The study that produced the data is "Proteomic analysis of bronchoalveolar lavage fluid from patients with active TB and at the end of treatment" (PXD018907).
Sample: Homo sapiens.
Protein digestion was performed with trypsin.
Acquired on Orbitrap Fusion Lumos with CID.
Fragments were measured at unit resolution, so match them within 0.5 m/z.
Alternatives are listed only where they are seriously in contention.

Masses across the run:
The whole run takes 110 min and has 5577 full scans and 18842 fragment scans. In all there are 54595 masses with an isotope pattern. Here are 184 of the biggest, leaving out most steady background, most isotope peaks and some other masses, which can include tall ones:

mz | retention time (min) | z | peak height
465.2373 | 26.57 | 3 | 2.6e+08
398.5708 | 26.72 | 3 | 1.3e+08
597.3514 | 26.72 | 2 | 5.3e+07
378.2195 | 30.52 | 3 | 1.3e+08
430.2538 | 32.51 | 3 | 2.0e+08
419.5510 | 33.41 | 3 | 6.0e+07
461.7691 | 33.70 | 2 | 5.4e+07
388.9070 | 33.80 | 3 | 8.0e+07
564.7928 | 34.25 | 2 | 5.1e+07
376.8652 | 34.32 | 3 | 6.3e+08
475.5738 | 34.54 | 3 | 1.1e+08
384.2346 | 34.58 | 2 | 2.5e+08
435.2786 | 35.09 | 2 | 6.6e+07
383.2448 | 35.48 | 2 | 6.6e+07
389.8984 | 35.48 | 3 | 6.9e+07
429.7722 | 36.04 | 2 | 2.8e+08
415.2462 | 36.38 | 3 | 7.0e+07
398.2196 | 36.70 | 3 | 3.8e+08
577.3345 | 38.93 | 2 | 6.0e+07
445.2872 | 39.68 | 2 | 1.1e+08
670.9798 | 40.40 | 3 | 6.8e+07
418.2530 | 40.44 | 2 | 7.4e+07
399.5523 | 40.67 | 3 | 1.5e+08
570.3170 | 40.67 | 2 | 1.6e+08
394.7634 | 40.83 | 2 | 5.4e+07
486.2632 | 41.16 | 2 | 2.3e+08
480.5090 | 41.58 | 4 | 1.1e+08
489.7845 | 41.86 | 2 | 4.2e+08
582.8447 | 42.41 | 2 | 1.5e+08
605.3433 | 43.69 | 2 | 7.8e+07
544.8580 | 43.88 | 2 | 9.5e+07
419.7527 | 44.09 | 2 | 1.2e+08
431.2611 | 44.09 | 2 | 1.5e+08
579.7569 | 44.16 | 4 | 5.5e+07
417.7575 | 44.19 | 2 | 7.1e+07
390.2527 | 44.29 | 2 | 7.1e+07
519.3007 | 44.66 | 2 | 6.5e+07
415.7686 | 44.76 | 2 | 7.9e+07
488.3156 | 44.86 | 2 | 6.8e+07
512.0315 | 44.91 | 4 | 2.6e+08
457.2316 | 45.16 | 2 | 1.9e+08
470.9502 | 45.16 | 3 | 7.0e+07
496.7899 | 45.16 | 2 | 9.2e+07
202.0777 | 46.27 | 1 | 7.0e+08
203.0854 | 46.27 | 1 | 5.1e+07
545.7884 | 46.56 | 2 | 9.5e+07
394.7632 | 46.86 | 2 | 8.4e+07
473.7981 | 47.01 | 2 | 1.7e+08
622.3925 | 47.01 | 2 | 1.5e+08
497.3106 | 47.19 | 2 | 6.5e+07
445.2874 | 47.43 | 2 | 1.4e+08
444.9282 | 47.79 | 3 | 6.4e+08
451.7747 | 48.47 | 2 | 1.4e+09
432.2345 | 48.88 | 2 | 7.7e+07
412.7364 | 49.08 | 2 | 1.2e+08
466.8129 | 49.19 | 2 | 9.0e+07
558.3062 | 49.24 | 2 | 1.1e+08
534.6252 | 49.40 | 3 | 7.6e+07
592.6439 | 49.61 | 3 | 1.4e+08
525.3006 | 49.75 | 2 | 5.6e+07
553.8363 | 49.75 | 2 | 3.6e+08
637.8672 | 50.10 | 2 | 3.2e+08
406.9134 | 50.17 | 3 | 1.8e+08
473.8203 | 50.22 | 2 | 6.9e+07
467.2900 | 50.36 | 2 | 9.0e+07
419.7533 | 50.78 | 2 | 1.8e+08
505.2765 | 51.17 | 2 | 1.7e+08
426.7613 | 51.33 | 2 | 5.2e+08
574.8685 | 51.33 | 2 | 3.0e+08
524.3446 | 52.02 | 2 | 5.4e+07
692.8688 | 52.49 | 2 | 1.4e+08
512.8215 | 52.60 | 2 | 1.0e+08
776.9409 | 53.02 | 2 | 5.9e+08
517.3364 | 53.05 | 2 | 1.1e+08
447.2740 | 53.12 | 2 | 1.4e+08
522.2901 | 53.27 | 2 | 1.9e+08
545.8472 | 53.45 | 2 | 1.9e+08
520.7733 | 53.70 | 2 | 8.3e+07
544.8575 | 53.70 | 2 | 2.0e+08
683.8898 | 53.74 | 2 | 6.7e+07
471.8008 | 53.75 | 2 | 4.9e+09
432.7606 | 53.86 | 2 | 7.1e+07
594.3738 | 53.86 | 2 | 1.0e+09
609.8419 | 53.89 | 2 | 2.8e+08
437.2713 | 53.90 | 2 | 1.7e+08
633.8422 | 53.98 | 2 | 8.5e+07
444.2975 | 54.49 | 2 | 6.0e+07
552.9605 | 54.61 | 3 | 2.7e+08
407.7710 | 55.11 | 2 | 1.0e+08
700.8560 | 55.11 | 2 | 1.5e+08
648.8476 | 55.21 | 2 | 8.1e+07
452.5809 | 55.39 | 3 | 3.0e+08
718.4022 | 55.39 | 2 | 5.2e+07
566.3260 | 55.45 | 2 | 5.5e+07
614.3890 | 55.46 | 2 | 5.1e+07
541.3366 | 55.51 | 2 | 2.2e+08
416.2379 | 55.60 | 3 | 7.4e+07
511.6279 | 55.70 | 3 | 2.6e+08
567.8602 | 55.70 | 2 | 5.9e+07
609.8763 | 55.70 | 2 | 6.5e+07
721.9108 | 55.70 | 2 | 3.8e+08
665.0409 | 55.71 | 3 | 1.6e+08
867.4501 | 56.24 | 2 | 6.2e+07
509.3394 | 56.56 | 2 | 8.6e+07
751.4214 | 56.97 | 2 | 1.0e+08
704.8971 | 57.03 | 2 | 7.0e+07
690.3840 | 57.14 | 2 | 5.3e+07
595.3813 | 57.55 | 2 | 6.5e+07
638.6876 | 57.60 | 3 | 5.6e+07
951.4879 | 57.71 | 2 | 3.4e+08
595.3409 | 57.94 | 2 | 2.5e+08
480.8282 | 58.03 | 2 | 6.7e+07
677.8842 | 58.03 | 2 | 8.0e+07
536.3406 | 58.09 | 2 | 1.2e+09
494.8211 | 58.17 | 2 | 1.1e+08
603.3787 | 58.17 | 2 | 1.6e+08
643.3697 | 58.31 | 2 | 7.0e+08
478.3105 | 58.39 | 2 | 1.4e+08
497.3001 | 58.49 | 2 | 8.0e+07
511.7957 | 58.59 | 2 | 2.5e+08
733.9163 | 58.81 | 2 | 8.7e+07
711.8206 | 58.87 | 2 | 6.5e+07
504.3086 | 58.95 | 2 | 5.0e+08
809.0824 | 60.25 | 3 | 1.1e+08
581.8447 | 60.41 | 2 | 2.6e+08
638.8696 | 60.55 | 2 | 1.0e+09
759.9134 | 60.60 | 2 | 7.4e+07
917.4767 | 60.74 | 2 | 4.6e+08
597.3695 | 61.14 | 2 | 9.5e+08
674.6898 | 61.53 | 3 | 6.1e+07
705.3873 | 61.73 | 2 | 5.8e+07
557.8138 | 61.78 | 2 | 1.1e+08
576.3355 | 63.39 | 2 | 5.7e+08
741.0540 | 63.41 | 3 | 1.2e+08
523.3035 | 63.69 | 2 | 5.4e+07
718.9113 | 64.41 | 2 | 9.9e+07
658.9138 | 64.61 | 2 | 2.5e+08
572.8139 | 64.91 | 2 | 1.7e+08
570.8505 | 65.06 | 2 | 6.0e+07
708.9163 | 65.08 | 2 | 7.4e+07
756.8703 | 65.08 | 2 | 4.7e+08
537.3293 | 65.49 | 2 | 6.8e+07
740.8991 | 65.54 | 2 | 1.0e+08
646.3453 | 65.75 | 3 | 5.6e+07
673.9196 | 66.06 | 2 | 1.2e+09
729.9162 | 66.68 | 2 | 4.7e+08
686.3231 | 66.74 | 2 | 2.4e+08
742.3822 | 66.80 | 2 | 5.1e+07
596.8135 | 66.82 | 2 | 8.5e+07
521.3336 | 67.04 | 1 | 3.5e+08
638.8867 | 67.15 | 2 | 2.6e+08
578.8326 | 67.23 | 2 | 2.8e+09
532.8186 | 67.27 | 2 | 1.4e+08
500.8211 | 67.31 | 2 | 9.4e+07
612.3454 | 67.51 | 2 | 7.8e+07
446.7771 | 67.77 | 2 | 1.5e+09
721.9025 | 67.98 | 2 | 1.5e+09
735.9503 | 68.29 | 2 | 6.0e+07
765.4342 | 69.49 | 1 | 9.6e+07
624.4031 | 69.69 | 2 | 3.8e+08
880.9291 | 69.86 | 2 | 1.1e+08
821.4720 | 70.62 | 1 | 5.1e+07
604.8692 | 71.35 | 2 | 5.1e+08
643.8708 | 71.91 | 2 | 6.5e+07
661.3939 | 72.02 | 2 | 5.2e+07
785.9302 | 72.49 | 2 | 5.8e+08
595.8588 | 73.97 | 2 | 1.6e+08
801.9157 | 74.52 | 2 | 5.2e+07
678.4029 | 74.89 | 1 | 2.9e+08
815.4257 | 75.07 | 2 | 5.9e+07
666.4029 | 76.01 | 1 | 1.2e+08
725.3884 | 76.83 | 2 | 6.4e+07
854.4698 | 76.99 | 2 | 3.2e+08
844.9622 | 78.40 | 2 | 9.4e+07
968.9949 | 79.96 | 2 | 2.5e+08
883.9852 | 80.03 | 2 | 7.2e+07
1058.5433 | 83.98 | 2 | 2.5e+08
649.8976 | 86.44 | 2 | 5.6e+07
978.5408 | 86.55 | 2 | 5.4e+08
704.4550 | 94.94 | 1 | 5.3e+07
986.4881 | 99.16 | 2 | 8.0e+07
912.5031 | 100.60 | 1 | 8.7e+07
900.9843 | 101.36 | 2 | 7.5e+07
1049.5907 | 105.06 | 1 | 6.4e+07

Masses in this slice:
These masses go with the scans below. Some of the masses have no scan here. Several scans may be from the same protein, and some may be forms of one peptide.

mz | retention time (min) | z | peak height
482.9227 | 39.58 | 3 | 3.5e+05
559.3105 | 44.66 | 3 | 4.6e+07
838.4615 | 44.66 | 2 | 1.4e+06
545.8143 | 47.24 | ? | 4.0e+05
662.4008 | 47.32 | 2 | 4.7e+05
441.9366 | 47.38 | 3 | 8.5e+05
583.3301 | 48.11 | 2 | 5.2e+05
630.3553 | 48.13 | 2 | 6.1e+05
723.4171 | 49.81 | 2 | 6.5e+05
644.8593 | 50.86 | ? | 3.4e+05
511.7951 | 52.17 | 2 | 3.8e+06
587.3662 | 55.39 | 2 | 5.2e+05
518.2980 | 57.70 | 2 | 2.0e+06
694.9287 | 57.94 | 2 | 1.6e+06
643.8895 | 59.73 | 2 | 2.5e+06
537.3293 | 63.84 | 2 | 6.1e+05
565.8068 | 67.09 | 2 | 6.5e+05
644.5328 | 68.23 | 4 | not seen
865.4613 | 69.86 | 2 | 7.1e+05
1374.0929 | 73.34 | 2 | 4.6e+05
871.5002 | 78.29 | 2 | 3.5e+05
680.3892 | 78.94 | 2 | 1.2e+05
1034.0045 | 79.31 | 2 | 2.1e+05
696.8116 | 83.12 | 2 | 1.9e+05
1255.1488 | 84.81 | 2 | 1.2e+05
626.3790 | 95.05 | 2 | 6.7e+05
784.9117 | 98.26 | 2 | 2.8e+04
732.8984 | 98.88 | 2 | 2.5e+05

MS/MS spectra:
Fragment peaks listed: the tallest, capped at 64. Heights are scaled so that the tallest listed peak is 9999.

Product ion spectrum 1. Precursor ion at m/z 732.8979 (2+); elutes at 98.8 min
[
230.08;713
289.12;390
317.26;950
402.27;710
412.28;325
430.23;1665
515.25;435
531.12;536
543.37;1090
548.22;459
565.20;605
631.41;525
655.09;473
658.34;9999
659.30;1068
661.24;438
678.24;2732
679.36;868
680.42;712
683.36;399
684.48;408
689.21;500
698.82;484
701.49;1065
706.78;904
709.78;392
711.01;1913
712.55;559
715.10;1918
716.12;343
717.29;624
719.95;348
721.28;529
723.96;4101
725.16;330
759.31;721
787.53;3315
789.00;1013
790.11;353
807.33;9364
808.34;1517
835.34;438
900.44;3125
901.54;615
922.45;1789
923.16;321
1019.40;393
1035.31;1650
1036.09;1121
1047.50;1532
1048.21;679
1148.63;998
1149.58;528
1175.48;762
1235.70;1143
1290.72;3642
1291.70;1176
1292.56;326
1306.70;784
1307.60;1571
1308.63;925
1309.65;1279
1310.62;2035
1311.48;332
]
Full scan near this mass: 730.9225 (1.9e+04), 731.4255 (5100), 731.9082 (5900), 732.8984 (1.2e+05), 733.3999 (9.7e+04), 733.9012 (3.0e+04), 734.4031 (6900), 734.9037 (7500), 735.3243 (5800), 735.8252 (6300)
Rank 1: [TMT6plex]-SIIDELFQDR
P(correct): 99%
Source protein: Clusterin (CLU, P10909)
Assigned peaks:
- 289.12: a1
- 317.26: b1
- 402.27: a2
- 412.28: b2-18
- 430.23: b2
- 515.25: a3
- 543.37: b3
- 548.22: y4-17
- 565.20: y4
- 658.34: b4
- 659.30: b4 iso1
- 661.24: y5-17
- 678.24: y5
- 679.36: y5 iso1
- 723.96: precursor-18(2+)
- 759.31: a5
- 787.53: b5
- 807.33: y6
- 808.34: y6 iso1
- 900.44: b6
- 901.54: b6 iso1
- 922.45: y7
- 1035.31: y8
- 1047.50: b7
- 1148.63: y9
- 1149.58: y9 iso1
- 1175.48: b8
- 1290.72: b9
- 1291.70: b9 iso1

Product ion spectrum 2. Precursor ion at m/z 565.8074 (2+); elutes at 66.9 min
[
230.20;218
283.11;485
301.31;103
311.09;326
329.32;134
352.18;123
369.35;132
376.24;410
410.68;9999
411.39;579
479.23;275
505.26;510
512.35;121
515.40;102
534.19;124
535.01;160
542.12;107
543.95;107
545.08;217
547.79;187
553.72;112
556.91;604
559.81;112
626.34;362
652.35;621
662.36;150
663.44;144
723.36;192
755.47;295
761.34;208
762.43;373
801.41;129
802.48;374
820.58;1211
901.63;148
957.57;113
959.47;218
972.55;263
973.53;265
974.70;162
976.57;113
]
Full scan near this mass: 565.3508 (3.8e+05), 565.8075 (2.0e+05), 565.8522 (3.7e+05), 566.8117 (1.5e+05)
Rank 1: YFPAFEK[TMT6plex]
P(correct): 99%
Source protein: Glutathione S-transferase A2 (GSTA2, P09210) (or a close relative)
Assigned peaks:
- 283.11: a2
- 311.09: b2
- 376.24: y1
- 410.68: y5(2+)
- 479.23: b4
- 505.26: y2
- 556.91: precursor-18(2+)
- 626.34: b5
- 652.35: y3
- 755.47: b6
- 802.48: y5-18
- 820.58: y5

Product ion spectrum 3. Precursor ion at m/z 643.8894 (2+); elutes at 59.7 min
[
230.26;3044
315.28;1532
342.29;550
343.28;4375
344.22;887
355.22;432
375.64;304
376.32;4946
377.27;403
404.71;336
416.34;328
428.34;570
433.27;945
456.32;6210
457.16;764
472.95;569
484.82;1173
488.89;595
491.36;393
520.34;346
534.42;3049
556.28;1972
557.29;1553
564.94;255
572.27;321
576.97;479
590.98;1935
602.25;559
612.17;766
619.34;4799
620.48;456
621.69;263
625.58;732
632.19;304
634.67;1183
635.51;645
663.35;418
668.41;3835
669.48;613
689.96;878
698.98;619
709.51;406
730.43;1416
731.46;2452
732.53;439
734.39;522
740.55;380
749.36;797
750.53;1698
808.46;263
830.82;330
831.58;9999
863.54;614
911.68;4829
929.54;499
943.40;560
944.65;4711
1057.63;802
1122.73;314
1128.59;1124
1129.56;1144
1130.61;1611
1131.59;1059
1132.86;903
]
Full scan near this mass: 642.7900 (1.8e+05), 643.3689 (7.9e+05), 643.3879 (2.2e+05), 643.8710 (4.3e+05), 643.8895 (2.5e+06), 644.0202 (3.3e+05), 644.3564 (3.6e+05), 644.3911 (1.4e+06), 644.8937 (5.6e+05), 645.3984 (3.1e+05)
Rank 1: [TMT6plex]-NLVEEPK[TMT6plex]
P(correct): 70%
Source protein: Cilia- and flagella-associated protein 221 (CFAP221, Q4G0U5), if the peptide is right
Assigned peaks:
- 376.32: y1
- 377.27: y1 iso1
- 556.28: b3
- 602.25: y3
- 668.41: b4-17
- 669.48: b4-17 iso1
- 731.46: y4
- 732.53: y4 iso1
- 911.68: b6

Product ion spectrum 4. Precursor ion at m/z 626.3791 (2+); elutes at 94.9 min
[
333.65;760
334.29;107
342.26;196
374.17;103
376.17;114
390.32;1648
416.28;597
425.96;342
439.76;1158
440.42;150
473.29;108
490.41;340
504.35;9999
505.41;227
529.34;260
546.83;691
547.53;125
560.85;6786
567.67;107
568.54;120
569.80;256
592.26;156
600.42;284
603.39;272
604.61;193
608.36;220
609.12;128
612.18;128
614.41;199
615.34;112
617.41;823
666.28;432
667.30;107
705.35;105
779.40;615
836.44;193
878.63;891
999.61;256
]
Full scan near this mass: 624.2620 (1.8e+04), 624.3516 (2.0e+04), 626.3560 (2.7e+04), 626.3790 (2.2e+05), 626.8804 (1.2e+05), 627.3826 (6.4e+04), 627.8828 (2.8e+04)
Rank 1: [TMT6plex]-ADIHLVELL
P(correct): 99%
Source protein: Glutathione S-transferase A2 (GSTA2, P09210) (or a close relative)
Assigned peaks:
- 333.65: b4(2+)
- 390.32: b5(2+)
- 416.28: b2
- 439.76: b6(2+)
- 504.35: b7(2+)
- 529.34: b3
- 560.85: b8(2+)
- 617.41: precursor-18(2+)
- 666.28: b4
- 667.30: b4 iso1
- 779.40: b5
- 878.63: b6

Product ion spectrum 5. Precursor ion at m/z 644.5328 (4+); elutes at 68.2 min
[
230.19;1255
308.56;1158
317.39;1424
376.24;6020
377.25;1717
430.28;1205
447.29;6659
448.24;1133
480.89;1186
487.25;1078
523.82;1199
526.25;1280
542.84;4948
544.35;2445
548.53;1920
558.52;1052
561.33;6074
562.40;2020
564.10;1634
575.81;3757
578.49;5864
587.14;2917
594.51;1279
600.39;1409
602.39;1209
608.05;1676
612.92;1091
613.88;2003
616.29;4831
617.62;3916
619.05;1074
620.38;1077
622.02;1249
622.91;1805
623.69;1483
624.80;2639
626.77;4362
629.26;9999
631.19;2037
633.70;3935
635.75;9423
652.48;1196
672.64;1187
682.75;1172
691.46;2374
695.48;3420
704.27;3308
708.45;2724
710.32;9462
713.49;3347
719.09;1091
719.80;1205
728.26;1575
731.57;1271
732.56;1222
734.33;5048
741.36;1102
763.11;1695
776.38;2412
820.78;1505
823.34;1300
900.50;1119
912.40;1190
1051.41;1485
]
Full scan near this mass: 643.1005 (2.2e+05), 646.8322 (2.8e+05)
Rank 1: [TMT6plex]-SLGEC[Carbamidomethyl]C[Carbamidomethyl]DVEDSTTC[Carbamidomethyl]FNAK[TMT6plex] with an aluminium ion in place of three protons (+23.958 Da) (unlocalised)
P(correct): 90%
Source protein: Vitamin D-binding protein (GC, P02774)
Assigned peaks:
- 376.24: y1
- 377.25: y1 iso1
- 430.28: b2
- 447.29: y2
- 448.24: y2 iso1
- 487.25: b3
- 544.35: y3-17
- 561.33: y3
- 562.40: y3 iso1
- 616.29: b4
- 652.48: b9(2+)
- 708.45: y4
- 713.49: y10(2+)
- 763.11: y11(2+)
- 776.38: b5
- 820.78: y12(2+)
- 900.50: y13(2+)
- 1051.41: b7

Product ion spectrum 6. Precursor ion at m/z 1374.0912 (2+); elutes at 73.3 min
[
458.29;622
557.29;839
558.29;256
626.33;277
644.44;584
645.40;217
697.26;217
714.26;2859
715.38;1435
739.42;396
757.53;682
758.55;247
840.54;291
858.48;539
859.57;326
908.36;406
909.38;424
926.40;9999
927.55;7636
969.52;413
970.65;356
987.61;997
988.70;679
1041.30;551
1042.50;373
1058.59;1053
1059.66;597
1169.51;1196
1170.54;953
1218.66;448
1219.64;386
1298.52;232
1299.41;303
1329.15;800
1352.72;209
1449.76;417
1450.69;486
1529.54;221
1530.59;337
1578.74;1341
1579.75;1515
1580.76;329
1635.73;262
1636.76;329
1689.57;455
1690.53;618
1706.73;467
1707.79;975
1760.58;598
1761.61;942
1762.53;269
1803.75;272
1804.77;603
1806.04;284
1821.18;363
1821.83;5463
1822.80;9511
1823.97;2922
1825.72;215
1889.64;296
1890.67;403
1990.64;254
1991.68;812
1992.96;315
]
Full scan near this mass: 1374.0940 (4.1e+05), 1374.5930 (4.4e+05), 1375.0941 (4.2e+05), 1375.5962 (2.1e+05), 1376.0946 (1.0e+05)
Rank 1: [TMT6plex]-EVVSLTEAC[Carbamidomethyl]C[Carbamidomethyl]AEGADPDC[Carbamidomethyl]YDTR
P(correct): 99%
Source protein: Vitamin D-binding protein (GC, P02774)
Assigned peaks:
- 458.29: b2
- 557.29: b3
- 558.29: b3 iso1
- 626.33: b4-18
- 644.44: b4
- 645.40: b4 iso1
- 697.26: y5-17
- 714.26: y5
- 715.38: y5 iso1
- 739.42: b5-18
- 757.53: b5
- 758.55: b5 iso1
- 840.54: b6-18
- 858.48: b6
- 859.57: b6 iso1
- 908.36: y7-18
- 909.38: y7-17
- 926.40: y7
- 969.52: b7-18
- 987.61: b7
- 988.70: b7 iso1
- 1041.30: y8
- 1058.59: b8
- 1059.66: b8 iso1
- 1169.51: y10
- 1170.54: y10 iso1
- 1218.66: b9
- 1219.64: b9 iso1
- 1298.52: y11
- 1449.76: b11
- 1529.54: y13
- 1578.74: b12
- 1579.75: b12 iso1
- 1635.73: b13
- 1636.76: b13 iso1
- 1689.57: y14
- 1706.73: b14
- 1760.58: y15
- 1803.75: b15-18
- 1804.77: b15-17
- 1821.83: b15
- 1889.64: y16
- 1890.67: y16 iso1
- 1990.64: y17

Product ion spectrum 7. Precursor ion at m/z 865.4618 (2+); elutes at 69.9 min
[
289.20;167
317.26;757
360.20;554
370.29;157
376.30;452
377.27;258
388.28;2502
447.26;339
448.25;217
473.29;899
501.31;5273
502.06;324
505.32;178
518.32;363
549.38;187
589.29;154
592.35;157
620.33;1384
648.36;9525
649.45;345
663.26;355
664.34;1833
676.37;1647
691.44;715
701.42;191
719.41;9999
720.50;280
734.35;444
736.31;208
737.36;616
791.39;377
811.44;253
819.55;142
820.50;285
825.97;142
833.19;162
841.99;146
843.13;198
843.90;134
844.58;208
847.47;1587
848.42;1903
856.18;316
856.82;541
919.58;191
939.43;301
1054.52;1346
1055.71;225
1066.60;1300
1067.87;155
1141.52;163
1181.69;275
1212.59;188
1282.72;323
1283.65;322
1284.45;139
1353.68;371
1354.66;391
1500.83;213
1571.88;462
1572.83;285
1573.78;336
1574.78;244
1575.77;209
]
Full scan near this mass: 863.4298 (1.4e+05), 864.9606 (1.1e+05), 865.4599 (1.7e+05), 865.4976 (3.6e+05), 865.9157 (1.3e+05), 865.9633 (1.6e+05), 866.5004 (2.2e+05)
Rank 1: [TMT6plex]-FATDFQDSAAAK[TMT6plex]
P(correct): 99%
Source protein: Alpha-1-antichymotrypsin (SERPINA3, P01011)
Assigned peaks:
- 376.30: y1
- 377.27: b1
- 447.26: y2
- 448.25: b2
- 501.31: y3-17
- 518.32: y3
- 664.34: b4
- 676.37: y5
- 791.39: y6
- 811.44: b5
- 939.43: b6
- 1054.52: b7
- 1055.71: b7 iso1
- 1066.60: y8
- 1141.52: b8
- 1181.69: y9
- 1212.59: b9
- 1282.72: y10
- 1283.65: b10
- 1284.45: b10 iso1
- 1353.68: y11
- 1354.66: b11

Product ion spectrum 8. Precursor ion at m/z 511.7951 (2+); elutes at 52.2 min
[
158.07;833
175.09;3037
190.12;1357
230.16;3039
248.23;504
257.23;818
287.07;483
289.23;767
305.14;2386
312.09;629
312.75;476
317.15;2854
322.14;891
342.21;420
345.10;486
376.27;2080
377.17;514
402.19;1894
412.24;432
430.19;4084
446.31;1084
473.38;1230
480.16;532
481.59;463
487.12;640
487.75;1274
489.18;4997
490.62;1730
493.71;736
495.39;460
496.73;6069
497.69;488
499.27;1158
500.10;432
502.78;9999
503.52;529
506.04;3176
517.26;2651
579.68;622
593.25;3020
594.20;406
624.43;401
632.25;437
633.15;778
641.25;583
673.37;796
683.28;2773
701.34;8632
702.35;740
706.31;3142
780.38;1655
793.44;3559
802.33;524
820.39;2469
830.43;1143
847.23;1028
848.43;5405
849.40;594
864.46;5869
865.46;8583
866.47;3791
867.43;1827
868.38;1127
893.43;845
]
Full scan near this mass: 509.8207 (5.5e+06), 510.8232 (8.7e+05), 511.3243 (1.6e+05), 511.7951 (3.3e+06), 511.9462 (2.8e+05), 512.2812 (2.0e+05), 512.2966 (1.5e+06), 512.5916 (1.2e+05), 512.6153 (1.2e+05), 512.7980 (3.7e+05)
Rank 1: [TMT6plex]-SLSPSFR
P(correct): 95%
Source protein: CD5 antigen-like (CD5L, O43866) (or a close relative)
Assigned peaks:
- 158.07: y1-17
- 175.09: y1
- 289.23: a1
- 305.14: y2-17
- 317.15: b1
- 322.14: y2
- 402.19: a2
- 412.24: b2-18
- 430.19: b2
- 489.18: a3
- 499.27: b3-18
- 500.10: b3-18 iso1
- 502.78: precursor-18(2+)
- 506.04: y4
- 517.26: b3
- 593.25: y5
- 594.20: y5 iso1
- 673.37: a5
- 683.28: b5-18
- 701.34: b5
- 702.35: b5 iso1
- 706.31: y6
- 820.39: a6
- 830.43: b6-18
- 848.43: b6
- 849.40: b6 iso1

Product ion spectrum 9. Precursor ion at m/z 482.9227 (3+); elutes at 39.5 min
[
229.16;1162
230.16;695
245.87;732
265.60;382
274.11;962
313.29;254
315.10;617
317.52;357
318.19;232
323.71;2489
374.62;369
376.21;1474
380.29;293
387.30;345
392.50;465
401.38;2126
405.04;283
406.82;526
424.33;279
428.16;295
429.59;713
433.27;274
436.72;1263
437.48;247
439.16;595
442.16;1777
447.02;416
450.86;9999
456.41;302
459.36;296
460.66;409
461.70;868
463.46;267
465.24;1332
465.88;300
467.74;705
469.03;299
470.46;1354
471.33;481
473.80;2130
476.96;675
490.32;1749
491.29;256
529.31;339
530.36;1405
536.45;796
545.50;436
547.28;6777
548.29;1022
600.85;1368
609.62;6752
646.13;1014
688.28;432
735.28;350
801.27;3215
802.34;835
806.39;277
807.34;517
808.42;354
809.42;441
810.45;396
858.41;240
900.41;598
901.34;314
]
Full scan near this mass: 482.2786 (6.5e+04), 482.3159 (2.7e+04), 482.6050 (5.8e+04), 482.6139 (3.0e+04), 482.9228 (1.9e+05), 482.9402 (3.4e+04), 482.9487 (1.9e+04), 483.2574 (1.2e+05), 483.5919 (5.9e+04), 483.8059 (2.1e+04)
Rank 1: SHGQDYLVGNK[TMT6plex]
P(correct): 99%
Source protein: Glutathione S-transferase A2 (GSTA2, P09210) (or a close relative)
Assigned peaks:
- 274.11: y3(2+)
- 323.71: y4(2+)
- 376.21: y1
- 380.29: y5(2+)
- 401.38: b7(2+)
- 442.16: b8-17(2+) or b8-18(2+)
- 450.86: b8(2+)
- 461.70: y6(2+)
- 490.32: y2
- 491.29: y2 iso1
- 529.31: y3-18
- 547.28: y3
- 548.29: y3 iso1
- 688.28: b6
- 801.27: b7
- 802.34: b7 iso1
- 900.41: b8
- 901.34: b8 iso1

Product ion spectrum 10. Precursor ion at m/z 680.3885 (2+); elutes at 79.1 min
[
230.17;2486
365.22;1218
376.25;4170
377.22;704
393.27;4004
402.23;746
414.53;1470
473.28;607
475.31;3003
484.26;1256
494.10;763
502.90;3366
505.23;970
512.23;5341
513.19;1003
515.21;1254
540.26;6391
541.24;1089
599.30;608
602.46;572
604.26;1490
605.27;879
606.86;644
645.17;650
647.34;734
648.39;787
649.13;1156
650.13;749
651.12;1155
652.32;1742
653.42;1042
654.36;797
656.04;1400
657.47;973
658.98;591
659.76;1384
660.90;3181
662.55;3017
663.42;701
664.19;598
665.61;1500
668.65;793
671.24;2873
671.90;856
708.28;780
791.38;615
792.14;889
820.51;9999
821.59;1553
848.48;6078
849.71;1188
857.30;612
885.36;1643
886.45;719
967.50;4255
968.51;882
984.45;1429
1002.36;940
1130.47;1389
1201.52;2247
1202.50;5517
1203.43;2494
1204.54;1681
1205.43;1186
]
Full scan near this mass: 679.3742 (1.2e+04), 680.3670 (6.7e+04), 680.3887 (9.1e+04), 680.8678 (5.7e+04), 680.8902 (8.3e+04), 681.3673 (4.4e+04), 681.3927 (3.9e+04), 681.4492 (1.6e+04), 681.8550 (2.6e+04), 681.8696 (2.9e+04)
Relative to scan 2, the neutral mass is about 229.16 Da heavier. Shared peaks include scan 2's y1, y2, y3 and y5. Moved by the same mass: scan 2's b2 to 540.26, b4 to 708.28, b6 to 984.45.
Rank 1: [TMT6plex]-YFPAFEK[TMT6plex]
P(correct): 90%
Source protein: Glutathione S-transferase A2 (GSTA2, P09210) (or a close relative)
Assigned peaks:
- 365.22: a1
- 376.25: y1
- 377.22: y1 iso1
- 393.27: b1
- 484.26: y6(2+)
- 505.23: y2
- 512.23: a2
- 540.26: b2
- 541.24: b2 iso1
- 652.32: y3
- 671.24: precursor-18(2+)
- 708.28: b4
- 820.51: y5
- 821.59: y5 iso1
- 967.50: y6
- 968.51: y6 iso1
- 984.45: b6

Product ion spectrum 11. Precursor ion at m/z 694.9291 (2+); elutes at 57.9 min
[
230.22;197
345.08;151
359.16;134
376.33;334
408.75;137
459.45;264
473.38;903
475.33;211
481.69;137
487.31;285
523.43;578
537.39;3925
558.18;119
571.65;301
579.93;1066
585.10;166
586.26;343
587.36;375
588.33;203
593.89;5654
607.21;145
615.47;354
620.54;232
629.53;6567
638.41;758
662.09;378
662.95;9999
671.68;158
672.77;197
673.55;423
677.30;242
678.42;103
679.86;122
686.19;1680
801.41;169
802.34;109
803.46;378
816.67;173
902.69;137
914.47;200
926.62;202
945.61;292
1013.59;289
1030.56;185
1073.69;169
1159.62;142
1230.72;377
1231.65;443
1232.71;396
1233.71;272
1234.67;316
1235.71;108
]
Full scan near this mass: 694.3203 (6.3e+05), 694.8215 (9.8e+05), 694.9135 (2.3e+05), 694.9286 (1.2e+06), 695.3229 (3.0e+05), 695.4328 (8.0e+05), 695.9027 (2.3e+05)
Rank 1: [TMT6plex]-EQVSQLVK[TMT6plex]
P(correct): 85%
Source protein: Vitamin D-binding protein (GC, P02774)
Assigned peaks:
- 376.33: y1
- 459.45: a2
- 475.33: y2
- 487.31: b2
- 586.26: b3
- 673.55: b4
- 686.19: precursor-18(2+)
- 803.46: y5

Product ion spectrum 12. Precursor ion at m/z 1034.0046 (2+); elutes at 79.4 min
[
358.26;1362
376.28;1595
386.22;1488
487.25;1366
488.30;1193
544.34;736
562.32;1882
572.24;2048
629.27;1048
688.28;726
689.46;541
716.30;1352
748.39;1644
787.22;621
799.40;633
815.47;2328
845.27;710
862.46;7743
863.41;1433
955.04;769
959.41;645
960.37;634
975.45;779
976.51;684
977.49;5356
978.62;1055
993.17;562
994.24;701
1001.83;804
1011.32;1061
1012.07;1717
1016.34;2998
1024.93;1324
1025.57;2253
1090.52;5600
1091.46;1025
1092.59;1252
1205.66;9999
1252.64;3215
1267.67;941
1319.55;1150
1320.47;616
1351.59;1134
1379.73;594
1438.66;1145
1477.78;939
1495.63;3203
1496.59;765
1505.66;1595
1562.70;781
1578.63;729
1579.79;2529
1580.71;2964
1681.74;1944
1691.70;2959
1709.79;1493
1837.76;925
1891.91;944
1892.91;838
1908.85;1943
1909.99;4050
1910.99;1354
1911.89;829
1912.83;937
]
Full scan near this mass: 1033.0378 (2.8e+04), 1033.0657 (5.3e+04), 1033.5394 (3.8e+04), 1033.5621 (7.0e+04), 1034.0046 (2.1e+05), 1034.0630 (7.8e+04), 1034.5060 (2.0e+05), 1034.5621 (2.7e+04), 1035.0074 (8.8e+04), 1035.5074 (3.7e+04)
Rank 1: [TMT6plex]-GVWGSVC[Carbamidomethyl]DDNWGEK[TMT6plex]
P(correct): 99%
Source protein: CD5 antigen-like (CD5L, O43866)
Assigned peaks:
- 358.26: a2 or y1-18
- 376.28: y1
- 386.22: b2
- 487.25: y2-18
- 562.32: y3
- 572.24: b3
- 629.27: b4
- 688.28: a5
- 716.30: b5
- 748.39: y4
- 815.47: b6
- 862.46: y5
- 863.41: y5 iso1
- 959.41: y6-18
- 975.45: b7
- 977.49: y6
- 978.62: y6 iso1
- 1024.93: precursor-18(2+)
- 1090.52: b8
- 1091.46: b8 iso1
- 1092.59: y7
- 1205.66: b9
- 1252.64: y8
- 1319.55: b10
- 1320.47: b10 iso1
- 1351.59: y9
- 1438.66: y10
- 1495.63: y11
- 1496.59: y11 iso1
- 1505.66: b11
- 1562.70: b12
- 1681.74: y12
- 1691.70: b13

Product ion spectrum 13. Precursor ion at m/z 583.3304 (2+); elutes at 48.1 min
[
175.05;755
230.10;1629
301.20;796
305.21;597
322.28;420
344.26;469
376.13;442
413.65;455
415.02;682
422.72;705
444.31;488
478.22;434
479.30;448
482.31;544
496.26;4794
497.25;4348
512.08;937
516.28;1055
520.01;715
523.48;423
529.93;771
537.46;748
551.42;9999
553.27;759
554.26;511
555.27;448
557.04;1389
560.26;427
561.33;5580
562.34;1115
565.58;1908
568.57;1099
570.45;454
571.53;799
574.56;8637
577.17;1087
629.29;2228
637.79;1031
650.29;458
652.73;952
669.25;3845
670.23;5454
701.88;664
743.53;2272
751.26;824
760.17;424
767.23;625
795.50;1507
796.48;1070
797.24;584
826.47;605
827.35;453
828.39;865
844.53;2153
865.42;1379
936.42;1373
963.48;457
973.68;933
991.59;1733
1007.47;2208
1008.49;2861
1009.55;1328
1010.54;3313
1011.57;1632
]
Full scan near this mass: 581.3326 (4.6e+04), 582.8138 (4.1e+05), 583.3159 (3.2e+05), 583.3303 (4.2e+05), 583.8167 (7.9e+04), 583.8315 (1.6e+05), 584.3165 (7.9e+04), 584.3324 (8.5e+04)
Rank 1: [TMT6plex]-ANTINTFR
P(correct): 99%
Source protein: EGF-containing fibulin-like extracellular matrix protein 1 (EFEMP1, Q12805)
Assigned peaks:
- 175.05: y1
- 301.20: b1
- 305.21: y2-17
- 322.28: y2
- 516.28: b3
- 537.46: y4
- 574.56: precursor-18(2+)
- 629.29: b4
- 650.29: y5
- 743.53: b5
- 751.26: y6
- 826.47: b6-18
- 844.53: b6
- 865.42: y7
- 973.68: b7-18
- 991.59: b7

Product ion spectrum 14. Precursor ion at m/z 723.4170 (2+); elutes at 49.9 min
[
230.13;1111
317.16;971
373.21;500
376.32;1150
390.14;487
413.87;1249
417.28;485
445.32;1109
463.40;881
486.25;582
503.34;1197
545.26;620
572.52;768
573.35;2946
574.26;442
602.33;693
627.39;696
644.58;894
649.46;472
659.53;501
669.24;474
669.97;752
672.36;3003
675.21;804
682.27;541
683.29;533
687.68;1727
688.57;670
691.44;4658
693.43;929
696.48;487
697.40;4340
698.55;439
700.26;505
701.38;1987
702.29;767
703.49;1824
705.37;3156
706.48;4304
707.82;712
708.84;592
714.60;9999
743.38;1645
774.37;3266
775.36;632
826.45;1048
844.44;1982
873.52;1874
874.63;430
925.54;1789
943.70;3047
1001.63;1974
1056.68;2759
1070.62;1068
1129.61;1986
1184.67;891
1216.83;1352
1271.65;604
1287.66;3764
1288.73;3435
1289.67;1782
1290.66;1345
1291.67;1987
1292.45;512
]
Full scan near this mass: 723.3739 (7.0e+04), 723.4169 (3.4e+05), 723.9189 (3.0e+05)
Rank 1: [TMT6plex]-SQQVATVIQSR
P(correct): 99%
Source protein: Vacuolar protein sorting-associated protein 35 (VPS35, Q96QK1)
Assigned peaks:
- 317.16: b1
- 373.21: y3-17
- 390.14: y3
- 417.28: a2
- 445.32: b2
- 486.25: y4-17
- 503.34: y4
- 545.26: a3
- 573.35: b3
- 574.26: b3 iso1
- 602.33: y5
- 672.36: b4
- 703.49: y6
- 714.60: precursor-18(2+)
- 743.38: b5
- 774.37: y7
- 775.36: y7 iso1
- 826.45: b6-18
- 844.44: b6
- 873.52: y8
- 874.63: y8 iso1
- 925.54: b7-18
- 943.70: b7
- 1001.63: y9
- 1056.68: b8
- 1129.61: y10
- 1184.67: b9
- 1271.65: b10

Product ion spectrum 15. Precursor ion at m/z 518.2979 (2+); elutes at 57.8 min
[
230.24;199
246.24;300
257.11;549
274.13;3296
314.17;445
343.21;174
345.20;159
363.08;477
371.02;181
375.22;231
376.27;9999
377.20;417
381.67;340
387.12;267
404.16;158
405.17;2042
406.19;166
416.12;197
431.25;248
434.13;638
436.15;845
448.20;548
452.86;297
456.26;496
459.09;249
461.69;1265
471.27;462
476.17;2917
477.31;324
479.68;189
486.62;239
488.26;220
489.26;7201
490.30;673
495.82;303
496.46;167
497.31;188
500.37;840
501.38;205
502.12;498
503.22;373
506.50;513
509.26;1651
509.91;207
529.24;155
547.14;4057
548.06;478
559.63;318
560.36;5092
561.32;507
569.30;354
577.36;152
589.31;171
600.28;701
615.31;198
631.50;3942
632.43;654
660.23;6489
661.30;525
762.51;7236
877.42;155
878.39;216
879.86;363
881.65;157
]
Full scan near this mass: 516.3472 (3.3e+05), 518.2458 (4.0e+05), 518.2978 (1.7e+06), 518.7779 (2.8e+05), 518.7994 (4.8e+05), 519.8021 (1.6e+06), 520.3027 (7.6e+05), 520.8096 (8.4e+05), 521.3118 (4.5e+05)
Rank 1: LC[Carbamidomethyl]MAALK[TMT6plex]
P(correct): 99%
Source protein: Vitamin D-binding protein (GC, P02774)
Assigned peaks:
- 274.13: b2
- 376.27: y1
- 387.12: b3-18
- 405.17: b3
- 406.19: b3 iso1
- 448.20: a4
- 461.69: y6(2+)
- 471.27: y2-18
- 476.17: b4
- 477.31: b4 iso1
- 489.26: y2
- 490.30: y2 iso1
- 509.26: precursor-18(2+)
- 547.14: b5
- 548.06: b5 iso1
- 560.36: y3
- 561.32: y3 iso1
- 631.50: y4
- 632.43: y4 iso1
- 660.23: b6
- 661.30: b6 iso1
- 762.51: y5

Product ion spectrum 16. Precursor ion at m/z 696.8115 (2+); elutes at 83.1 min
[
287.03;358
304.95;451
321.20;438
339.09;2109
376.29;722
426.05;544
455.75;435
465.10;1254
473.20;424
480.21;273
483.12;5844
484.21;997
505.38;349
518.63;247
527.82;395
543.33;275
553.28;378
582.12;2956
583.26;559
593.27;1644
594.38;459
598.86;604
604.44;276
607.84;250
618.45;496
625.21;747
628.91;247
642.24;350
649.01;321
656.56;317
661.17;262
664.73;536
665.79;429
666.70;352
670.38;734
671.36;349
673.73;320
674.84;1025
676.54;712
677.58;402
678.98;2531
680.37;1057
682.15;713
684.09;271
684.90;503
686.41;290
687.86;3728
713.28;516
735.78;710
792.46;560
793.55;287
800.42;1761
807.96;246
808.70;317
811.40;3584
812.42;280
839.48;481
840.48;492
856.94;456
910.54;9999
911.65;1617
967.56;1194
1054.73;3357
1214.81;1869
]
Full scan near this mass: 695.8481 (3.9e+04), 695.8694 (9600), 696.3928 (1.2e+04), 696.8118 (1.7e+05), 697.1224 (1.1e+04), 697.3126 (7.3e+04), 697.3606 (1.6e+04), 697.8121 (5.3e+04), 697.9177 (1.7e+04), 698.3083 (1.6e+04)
Rank 1: [TMT6plex]-SYLSMVGSC[Carbamidomethyl]C[Carbamidomethyl]
P(correct): 99%
Source protein: Vitamin D-binding protein (GC, P02774)
Assigned peaks:
- 339.09: y2
- 426.05: y3
- 465.10: y4-18
- 480.21: b2
- 483.12: y4
- 484.21: y4 iso1
- 582.12: y5
- 583.26: y5 iso1
- 593.27: b3
- 594.38: b3 iso1
- 680.37: b4
- 687.86: precursor-18(2+)
- 713.28: y6
- 800.42: y7
- 811.40: b5
- 812.42: b5 iso1
- 910.54: b6
- 911.65: b6 iso1
- 967.56: b7
- 1054.73: b8

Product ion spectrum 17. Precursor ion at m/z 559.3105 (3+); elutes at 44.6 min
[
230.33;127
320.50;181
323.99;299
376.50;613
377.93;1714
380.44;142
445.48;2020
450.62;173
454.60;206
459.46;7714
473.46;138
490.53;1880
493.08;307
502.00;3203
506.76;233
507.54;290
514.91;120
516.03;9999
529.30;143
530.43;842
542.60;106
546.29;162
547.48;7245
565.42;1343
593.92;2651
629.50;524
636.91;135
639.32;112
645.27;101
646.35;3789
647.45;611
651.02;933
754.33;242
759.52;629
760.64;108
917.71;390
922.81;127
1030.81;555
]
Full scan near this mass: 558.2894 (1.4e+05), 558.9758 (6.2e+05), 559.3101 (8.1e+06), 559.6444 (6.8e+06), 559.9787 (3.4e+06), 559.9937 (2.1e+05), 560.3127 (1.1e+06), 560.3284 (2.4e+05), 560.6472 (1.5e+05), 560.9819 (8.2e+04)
Against scan 9, this peptide measures about 229.16 Da heavier. Shared peaks include that scan's y1, y2, y3 and y4(2+). Moved by the same mass, divided by the ion's charge: scan 9's b6 to 917.71, b7 to 1030.81, b7(2+) to 516.03, b8(2+) to 565.42.
Rank 1: [TMT6plex]-SHGQDYLVGNK[TMT6plex]
P(correct): 99%
Source protein: Glutathione S-transferase A2 (GSTA2, P09210) (or a close relative)
Assigned peaks:
- 323.99: y4(2+)
- 376.50: y1
- 377.93: b5(2+)
- 454.60: b2
- 459.46: b6(2+)
- 490.53: y2
- 516.03: b7(2+)
- 530.43: y3-17
- 547.48: y3
- 565.42: b8(2+)
- 593.92: b9(2+)
- 629.50: y4-17
- 646.35: y4
- 647.45: y4 iso1
- 651.02: b10(2+)
- 754.33: b5
- 759.52: y5
- 760.64: y5 iso1
- 917.71: b6
- 922.81: y6
- 1030.81: b7

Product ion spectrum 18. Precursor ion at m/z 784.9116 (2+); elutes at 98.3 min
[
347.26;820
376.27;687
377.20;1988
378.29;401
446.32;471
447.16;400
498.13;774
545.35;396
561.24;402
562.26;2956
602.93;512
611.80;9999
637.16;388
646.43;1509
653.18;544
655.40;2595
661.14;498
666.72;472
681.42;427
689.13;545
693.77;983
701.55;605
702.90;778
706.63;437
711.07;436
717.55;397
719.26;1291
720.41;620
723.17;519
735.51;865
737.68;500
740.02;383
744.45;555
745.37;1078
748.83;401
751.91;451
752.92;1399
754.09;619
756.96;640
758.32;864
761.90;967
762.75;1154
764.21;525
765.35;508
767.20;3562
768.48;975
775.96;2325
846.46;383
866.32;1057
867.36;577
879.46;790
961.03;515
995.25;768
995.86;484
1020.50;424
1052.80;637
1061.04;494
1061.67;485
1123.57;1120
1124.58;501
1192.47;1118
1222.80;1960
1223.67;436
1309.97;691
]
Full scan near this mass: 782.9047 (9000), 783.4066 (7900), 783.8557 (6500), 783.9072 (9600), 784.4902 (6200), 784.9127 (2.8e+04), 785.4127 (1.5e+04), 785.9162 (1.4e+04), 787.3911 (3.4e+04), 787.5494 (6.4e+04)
Rank 1: [TMT6plex]-FPSGTFEQVSQL
P(correct): 99%
Source protein: Vitamin D-binding protein (GC, P02774)
Assigned peaks:
- 347.26: y3
- 377.20: b1
- 378.29: b1 iso1
- 561.24: b3
- 719.26: b5
- 720.41: b5 iso1
- 775.96: precursor-18(2+)
- 866.32: b6
- 867.36: b6 iso1
- 995.25: b7
- 1123.57: b8
- 1124.58: b8 iso1
- 1192.47: y11

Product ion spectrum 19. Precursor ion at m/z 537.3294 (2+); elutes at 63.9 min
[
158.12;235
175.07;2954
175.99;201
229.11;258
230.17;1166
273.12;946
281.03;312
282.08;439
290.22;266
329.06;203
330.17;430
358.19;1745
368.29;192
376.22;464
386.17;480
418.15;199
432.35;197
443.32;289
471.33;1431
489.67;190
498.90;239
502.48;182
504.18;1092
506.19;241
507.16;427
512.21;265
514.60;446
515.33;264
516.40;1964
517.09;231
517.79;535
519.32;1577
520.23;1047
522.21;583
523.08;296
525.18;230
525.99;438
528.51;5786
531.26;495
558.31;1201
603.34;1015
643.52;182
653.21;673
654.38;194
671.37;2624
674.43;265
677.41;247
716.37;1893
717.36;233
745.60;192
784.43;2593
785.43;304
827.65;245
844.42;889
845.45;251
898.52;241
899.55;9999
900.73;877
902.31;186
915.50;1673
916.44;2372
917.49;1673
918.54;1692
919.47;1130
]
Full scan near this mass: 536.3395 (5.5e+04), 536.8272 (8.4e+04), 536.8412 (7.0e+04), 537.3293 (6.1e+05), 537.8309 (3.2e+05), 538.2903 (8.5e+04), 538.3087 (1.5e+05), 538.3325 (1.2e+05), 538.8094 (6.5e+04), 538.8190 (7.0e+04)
Rank 1: [TMT6plex]-QLSLLDR
P(correct): 99%
Source protein: Alpha-1-antichymotrypsin (SERPINA3, P01011)
Assigned peaks:
- 158.12: y1-17
- 175.07: y1
- 273.12: y2-17
- 290.22: y2
- 330.17: a1
- 358.19: b1
- 386.17: y3-17
- 443.32: a2
- 471.33: b2
- 516.40: y4
- 528.51: precursor-18(2+)
- 558.31: b3
- 603.34: y5
- 671.37: b4
- 716.37: y6
- 717.36: y6 iso1
- 784.43: b5
- 785.43: b5 iso1
- 899.55: b6
- 900.73: b6 iso1

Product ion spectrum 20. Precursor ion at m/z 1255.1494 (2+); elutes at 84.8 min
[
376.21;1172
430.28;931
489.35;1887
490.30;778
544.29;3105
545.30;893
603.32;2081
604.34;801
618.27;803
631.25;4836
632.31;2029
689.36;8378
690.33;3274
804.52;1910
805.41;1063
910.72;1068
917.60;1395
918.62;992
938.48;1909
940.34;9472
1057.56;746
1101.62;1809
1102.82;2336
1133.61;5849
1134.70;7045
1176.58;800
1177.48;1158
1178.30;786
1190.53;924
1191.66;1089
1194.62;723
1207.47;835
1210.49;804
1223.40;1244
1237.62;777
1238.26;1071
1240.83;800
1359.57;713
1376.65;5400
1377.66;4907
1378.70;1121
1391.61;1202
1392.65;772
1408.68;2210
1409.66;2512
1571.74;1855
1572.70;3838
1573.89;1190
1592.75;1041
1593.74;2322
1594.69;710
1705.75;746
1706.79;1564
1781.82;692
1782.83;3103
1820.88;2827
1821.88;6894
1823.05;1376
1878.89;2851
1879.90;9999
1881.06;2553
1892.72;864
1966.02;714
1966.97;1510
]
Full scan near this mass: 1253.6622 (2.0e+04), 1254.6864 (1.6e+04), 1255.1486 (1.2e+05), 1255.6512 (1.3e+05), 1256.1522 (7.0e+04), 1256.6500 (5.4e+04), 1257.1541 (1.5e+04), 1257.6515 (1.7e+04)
Rank 1: [TMT6plex]-SINSPPLYC[Carbamidomethyl]DSEIDAELK[TMT6plex]
P(correct): 99%
Source protein: Vitamin D-binding protein (GC, P02774)
Assigned peaks:
- 376.21: y1
- 430.28: b2
- 489.35: y2
- 490.30: y2 iso1
- 544.29: b3
- 545.30: b3 iso1
- 603.32: a4
- 618.27: y3
- 631.25: b4
- 632.31: b4 iso1
- 689.36: y4
- 690.33: y4 iso1
- 804.52: y5
- 805.41: y5 iso1
- 917.60: y6
- 918.62: y6 iso1
- 938.48: b7
- 940.34: y14(2+)
- 1101.62: b8
- 1133.61: y8
- 1359.57: b10-17
- 1376.65: b10
- 1377.66: b10 iso1
- 1391.61: y10-17
- 1392.65: y10-17 iso1
- 1408.68: y10
- 1571.74: y11
- 1592.75: b12
- 1705.75: b13
- 1781.82: y13
- 1820.88: b14
- 1878.89: y14
- 1966.02: y15

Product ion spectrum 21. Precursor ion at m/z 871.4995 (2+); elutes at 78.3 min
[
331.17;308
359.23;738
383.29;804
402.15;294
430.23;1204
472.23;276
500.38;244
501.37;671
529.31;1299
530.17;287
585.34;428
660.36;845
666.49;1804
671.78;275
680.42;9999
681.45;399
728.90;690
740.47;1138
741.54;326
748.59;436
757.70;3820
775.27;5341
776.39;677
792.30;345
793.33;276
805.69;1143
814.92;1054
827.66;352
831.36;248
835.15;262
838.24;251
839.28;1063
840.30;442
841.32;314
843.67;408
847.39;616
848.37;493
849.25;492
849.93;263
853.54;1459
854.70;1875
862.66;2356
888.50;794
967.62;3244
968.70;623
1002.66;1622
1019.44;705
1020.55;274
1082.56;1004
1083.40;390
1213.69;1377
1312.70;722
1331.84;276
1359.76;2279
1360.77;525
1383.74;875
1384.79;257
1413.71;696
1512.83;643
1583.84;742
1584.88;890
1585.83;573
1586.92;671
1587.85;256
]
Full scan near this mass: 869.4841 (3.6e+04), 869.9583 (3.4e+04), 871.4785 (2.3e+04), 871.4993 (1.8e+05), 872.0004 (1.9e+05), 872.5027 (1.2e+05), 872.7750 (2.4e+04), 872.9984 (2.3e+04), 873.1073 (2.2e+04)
Rank 1: [TMT6plex]-EAVMDINK[TMT6plex]PGPL
P(correct): 99%
Source protein: Vitamin K-dependent protein S (PROS1, P07225)
Assigned peaks:
- 331.17: a1
- 359.23: b1
- 383.29: y4
- 430.23: b2
- 501.37: a3
- 529.31: b3
- 530.17: b3 iso1
- 660.36: b4
- 680.42: b8(2+)
- 740.47: y5
- 741.54: y5 iso1
- 757.70: b10(2+)
- 775.27: b5
- 776.39: b5 iso1
- 854.70: y6
- 862.66: precursor-18(2+)
- 888.50: b6
- 967.62: y7
- 968.70: y7 iso1
- 1002.66: b7
- 1082.56: y8
- 1083.40: y8 iso1
- 1213.69: y9
- 1312.70: y10
- 1331.84: a8
- 1359.76: b8
- 1360.77: b8 iso1
- 1383.74: y11
- 1384.79: y11 iso1

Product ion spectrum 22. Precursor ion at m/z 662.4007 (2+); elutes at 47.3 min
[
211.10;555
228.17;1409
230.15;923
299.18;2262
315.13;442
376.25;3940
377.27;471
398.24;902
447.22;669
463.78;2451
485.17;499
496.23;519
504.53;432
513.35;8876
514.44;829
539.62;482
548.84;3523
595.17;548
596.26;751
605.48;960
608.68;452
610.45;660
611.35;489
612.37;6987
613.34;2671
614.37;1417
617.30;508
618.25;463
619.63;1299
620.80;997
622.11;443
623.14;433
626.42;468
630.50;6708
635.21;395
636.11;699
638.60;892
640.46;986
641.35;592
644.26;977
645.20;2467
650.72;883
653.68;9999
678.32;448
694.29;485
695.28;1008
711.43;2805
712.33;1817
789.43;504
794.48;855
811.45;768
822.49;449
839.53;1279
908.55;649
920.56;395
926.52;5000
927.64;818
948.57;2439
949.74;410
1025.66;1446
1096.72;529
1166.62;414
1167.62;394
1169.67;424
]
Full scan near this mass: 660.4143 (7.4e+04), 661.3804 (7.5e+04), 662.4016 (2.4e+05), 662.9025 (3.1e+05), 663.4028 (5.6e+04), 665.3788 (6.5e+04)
Rank 1: NLAVSQVVHK[TMT6plex]
P(correct): 99%
Source protein: Alpha-1-antichymotrypsin (SERPINA3, P01011)
Assigned peaks:
- 211.10: b2-17
- 228.17: b2
- 299.18: b3
- 376.25: y1
- 377.27: y1 iso1
- 398.24: b4
- 463.78: y6(2+)
- 485.17: b5
- 496.23: y2-17
- 513.35: y2
- 514.44: y2 iso1
- 548.84: y8(2+)
- 596.26: b6-17
- 605.48: y9(2+)
- 612.37: y3
- 613.34: b6
- 614.37: b6 iso1
- 653.68: precursor-18(2+)
- 711.43: y4
- 794.48: b8-17
- 811.45: b8
- 822.49: y5-17
- 839.53: y5
- 908.55: y6-18
- 920.56: a9
- 926.52: y6
- 927.64: y6 iso1
- 948.57: b9
- 949.74: b9 iso1
- 1025.66: y7
- 1096.72: y8

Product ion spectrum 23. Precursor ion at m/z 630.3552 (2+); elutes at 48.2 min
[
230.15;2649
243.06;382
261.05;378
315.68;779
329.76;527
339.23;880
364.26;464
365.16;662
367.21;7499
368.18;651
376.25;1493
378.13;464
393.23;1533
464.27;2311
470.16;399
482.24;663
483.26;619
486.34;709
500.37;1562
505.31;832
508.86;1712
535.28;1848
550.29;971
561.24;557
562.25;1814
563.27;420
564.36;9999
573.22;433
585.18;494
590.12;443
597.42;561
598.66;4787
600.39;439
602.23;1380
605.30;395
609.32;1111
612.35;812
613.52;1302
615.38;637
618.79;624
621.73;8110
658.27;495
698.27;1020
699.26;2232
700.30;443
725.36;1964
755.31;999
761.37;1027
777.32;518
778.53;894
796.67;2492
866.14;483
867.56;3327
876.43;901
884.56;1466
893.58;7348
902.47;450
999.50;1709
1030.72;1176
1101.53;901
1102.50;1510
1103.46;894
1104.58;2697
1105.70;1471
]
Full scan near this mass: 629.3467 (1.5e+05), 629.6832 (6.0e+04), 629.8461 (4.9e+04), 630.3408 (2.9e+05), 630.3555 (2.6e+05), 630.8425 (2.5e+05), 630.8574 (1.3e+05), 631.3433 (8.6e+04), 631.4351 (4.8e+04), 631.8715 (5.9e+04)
Rank 1: [TMT6plex]-YAAYGEK[TMT6plex]
P(correct): 99%
Source protein: Vitamin D-binding protein (GC, P02774)
Assigned peaks:
- 365.16: a1
- 376.25: y1
- 393.23: b1
- 464.27: b2
- 505.31: y2
- 535.28: b3
- 562.25: y3
- 563.27: y3 iso1
- 621.73: precursor-18(2+)
- 698.27: b4
- 725.36: y4
- 755.31: b5
- 867.56: y6
- 884.56: b6

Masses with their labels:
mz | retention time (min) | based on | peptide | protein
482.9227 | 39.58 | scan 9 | SHGQDYLVGNK[TMT6plex] | GSTA2 (or a close relative)
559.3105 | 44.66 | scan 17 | [TMT6plex]-SHGQDYLVGNK[TMT6plex] | GSTA2 (or a close relative)
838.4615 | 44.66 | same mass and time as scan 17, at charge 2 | [TMT6plex]-SHGQDYLVGNK[TMT6plex] | GSTA2 (or a close relative)
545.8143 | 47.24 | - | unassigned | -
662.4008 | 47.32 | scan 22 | NLAVSQVVHK[TMT6plex] | SERPINA3
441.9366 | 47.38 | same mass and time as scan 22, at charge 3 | NLAVSQVVHK[TMT6plex] | SERPINA3
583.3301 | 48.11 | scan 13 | [TMT6plex]-ANTINTFR | EFEMP1
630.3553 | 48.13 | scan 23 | [TMT6plex]-YAAYGEK[TMT6plex] | GC
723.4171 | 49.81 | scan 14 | [TMT6plex]-SQQVATVIQSR | VPS35
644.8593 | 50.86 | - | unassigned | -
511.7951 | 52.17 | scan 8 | [TMT6plex]-SLSPSFR | CD5L (or a close relative)
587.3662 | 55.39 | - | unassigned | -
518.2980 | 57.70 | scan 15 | LC[Carbamidomethyl]MAALK[TMT6plex] | GC
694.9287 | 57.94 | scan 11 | [TMT6plex]-EQVSQLVK[TMT6plex] | GC
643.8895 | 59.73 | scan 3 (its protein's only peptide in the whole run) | [TMT6plex]-NLVEEPK[TMT6plex] (uncertain) | CFAP221, if the peptide is right (rests on one peptide)
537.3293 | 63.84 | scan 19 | [TMT6plex]-QLSLLDR | SERPINA3
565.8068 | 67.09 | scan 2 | YFPAFEK[TMT6plex] | GSTA2 (or a close relative)
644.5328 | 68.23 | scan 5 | [TMT6plex]-SLGEC[Carbamidomethyl]C[Carbamidomethyl]DVEDSTTC[Carbamidomethyl]FNAK[TMT6plex] + an aluminium ion in place of three protons (+23.958 Da) (site open) | GC
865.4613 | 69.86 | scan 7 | [TMT6plex]-FATDFQDSAAAK[TMT6plex] | SERPINA3
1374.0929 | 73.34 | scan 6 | [TMT6plex]-EVVSLTEAC[Carbamidomethyl]C[Carbamidomethyl]AEGADPDC[Carbamidomethyl]YDTR | GC
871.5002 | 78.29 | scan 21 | [TMT6plex]-EAVMDINK[TMT6plex]PGPL | PROS1
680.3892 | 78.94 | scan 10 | [TMT6plex]-YFPAFEK[TMT6plex] | GSTA2 (or a close relative)
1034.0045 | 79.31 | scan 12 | [TMT6plex]-GVWGSVC[Carbamidomethyl]DDNWGEK[TMT6plex] | CD5L
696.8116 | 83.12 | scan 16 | [TMT6plex]-SYLSMVGSC[Carbamidomethyl]C[Carbamidomethyl] | GC
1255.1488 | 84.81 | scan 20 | [TMT6plex]-SINSPPLYC[Carbamidomethyl]DSEIDAELK[TMT6plex] | GC
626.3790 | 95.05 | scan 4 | [TMT6plex]-ADIHLVELL | GSTA2 (or a close relative)
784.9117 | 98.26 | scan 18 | [TMT6plex]-FPSGTFEQVSQL | GC
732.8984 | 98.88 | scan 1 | [TMT6plex]-SIIDELFQDR | CLU

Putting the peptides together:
- Scans 2, 4, 9, 10 and 17: 3 peptides of Glutathione S-transferase A2 (GSTA2, P09210). These scans cover residues 132-138, 142-152 and 156-164 of its 222 residues. Each could also come from a close relative.
- Scans 5, 6, 11, 15, 16, 18, 20 and 23: 8 peptides of Vitamin D-binding protein (GC, P02774). These scans cover residues 52-87, 121-127, 181-190, 223-229, 371-388 and 454-471 of its 474 residues.
- Scans 7, 19 and 22: 3 peptides of Alpha-1-antichymotrypsin (SERPINA3, P01011). These scans cover residues 146-152, 166-177 and 351-360 of its 423 residues.
- Scans 8 and 12: 2 peptides of CD5 antigen-like (CD5L, O43866). These scans cover residues 263-276 and 290-296 of its 347 residues. 1 of the peptides could also come from a close relative.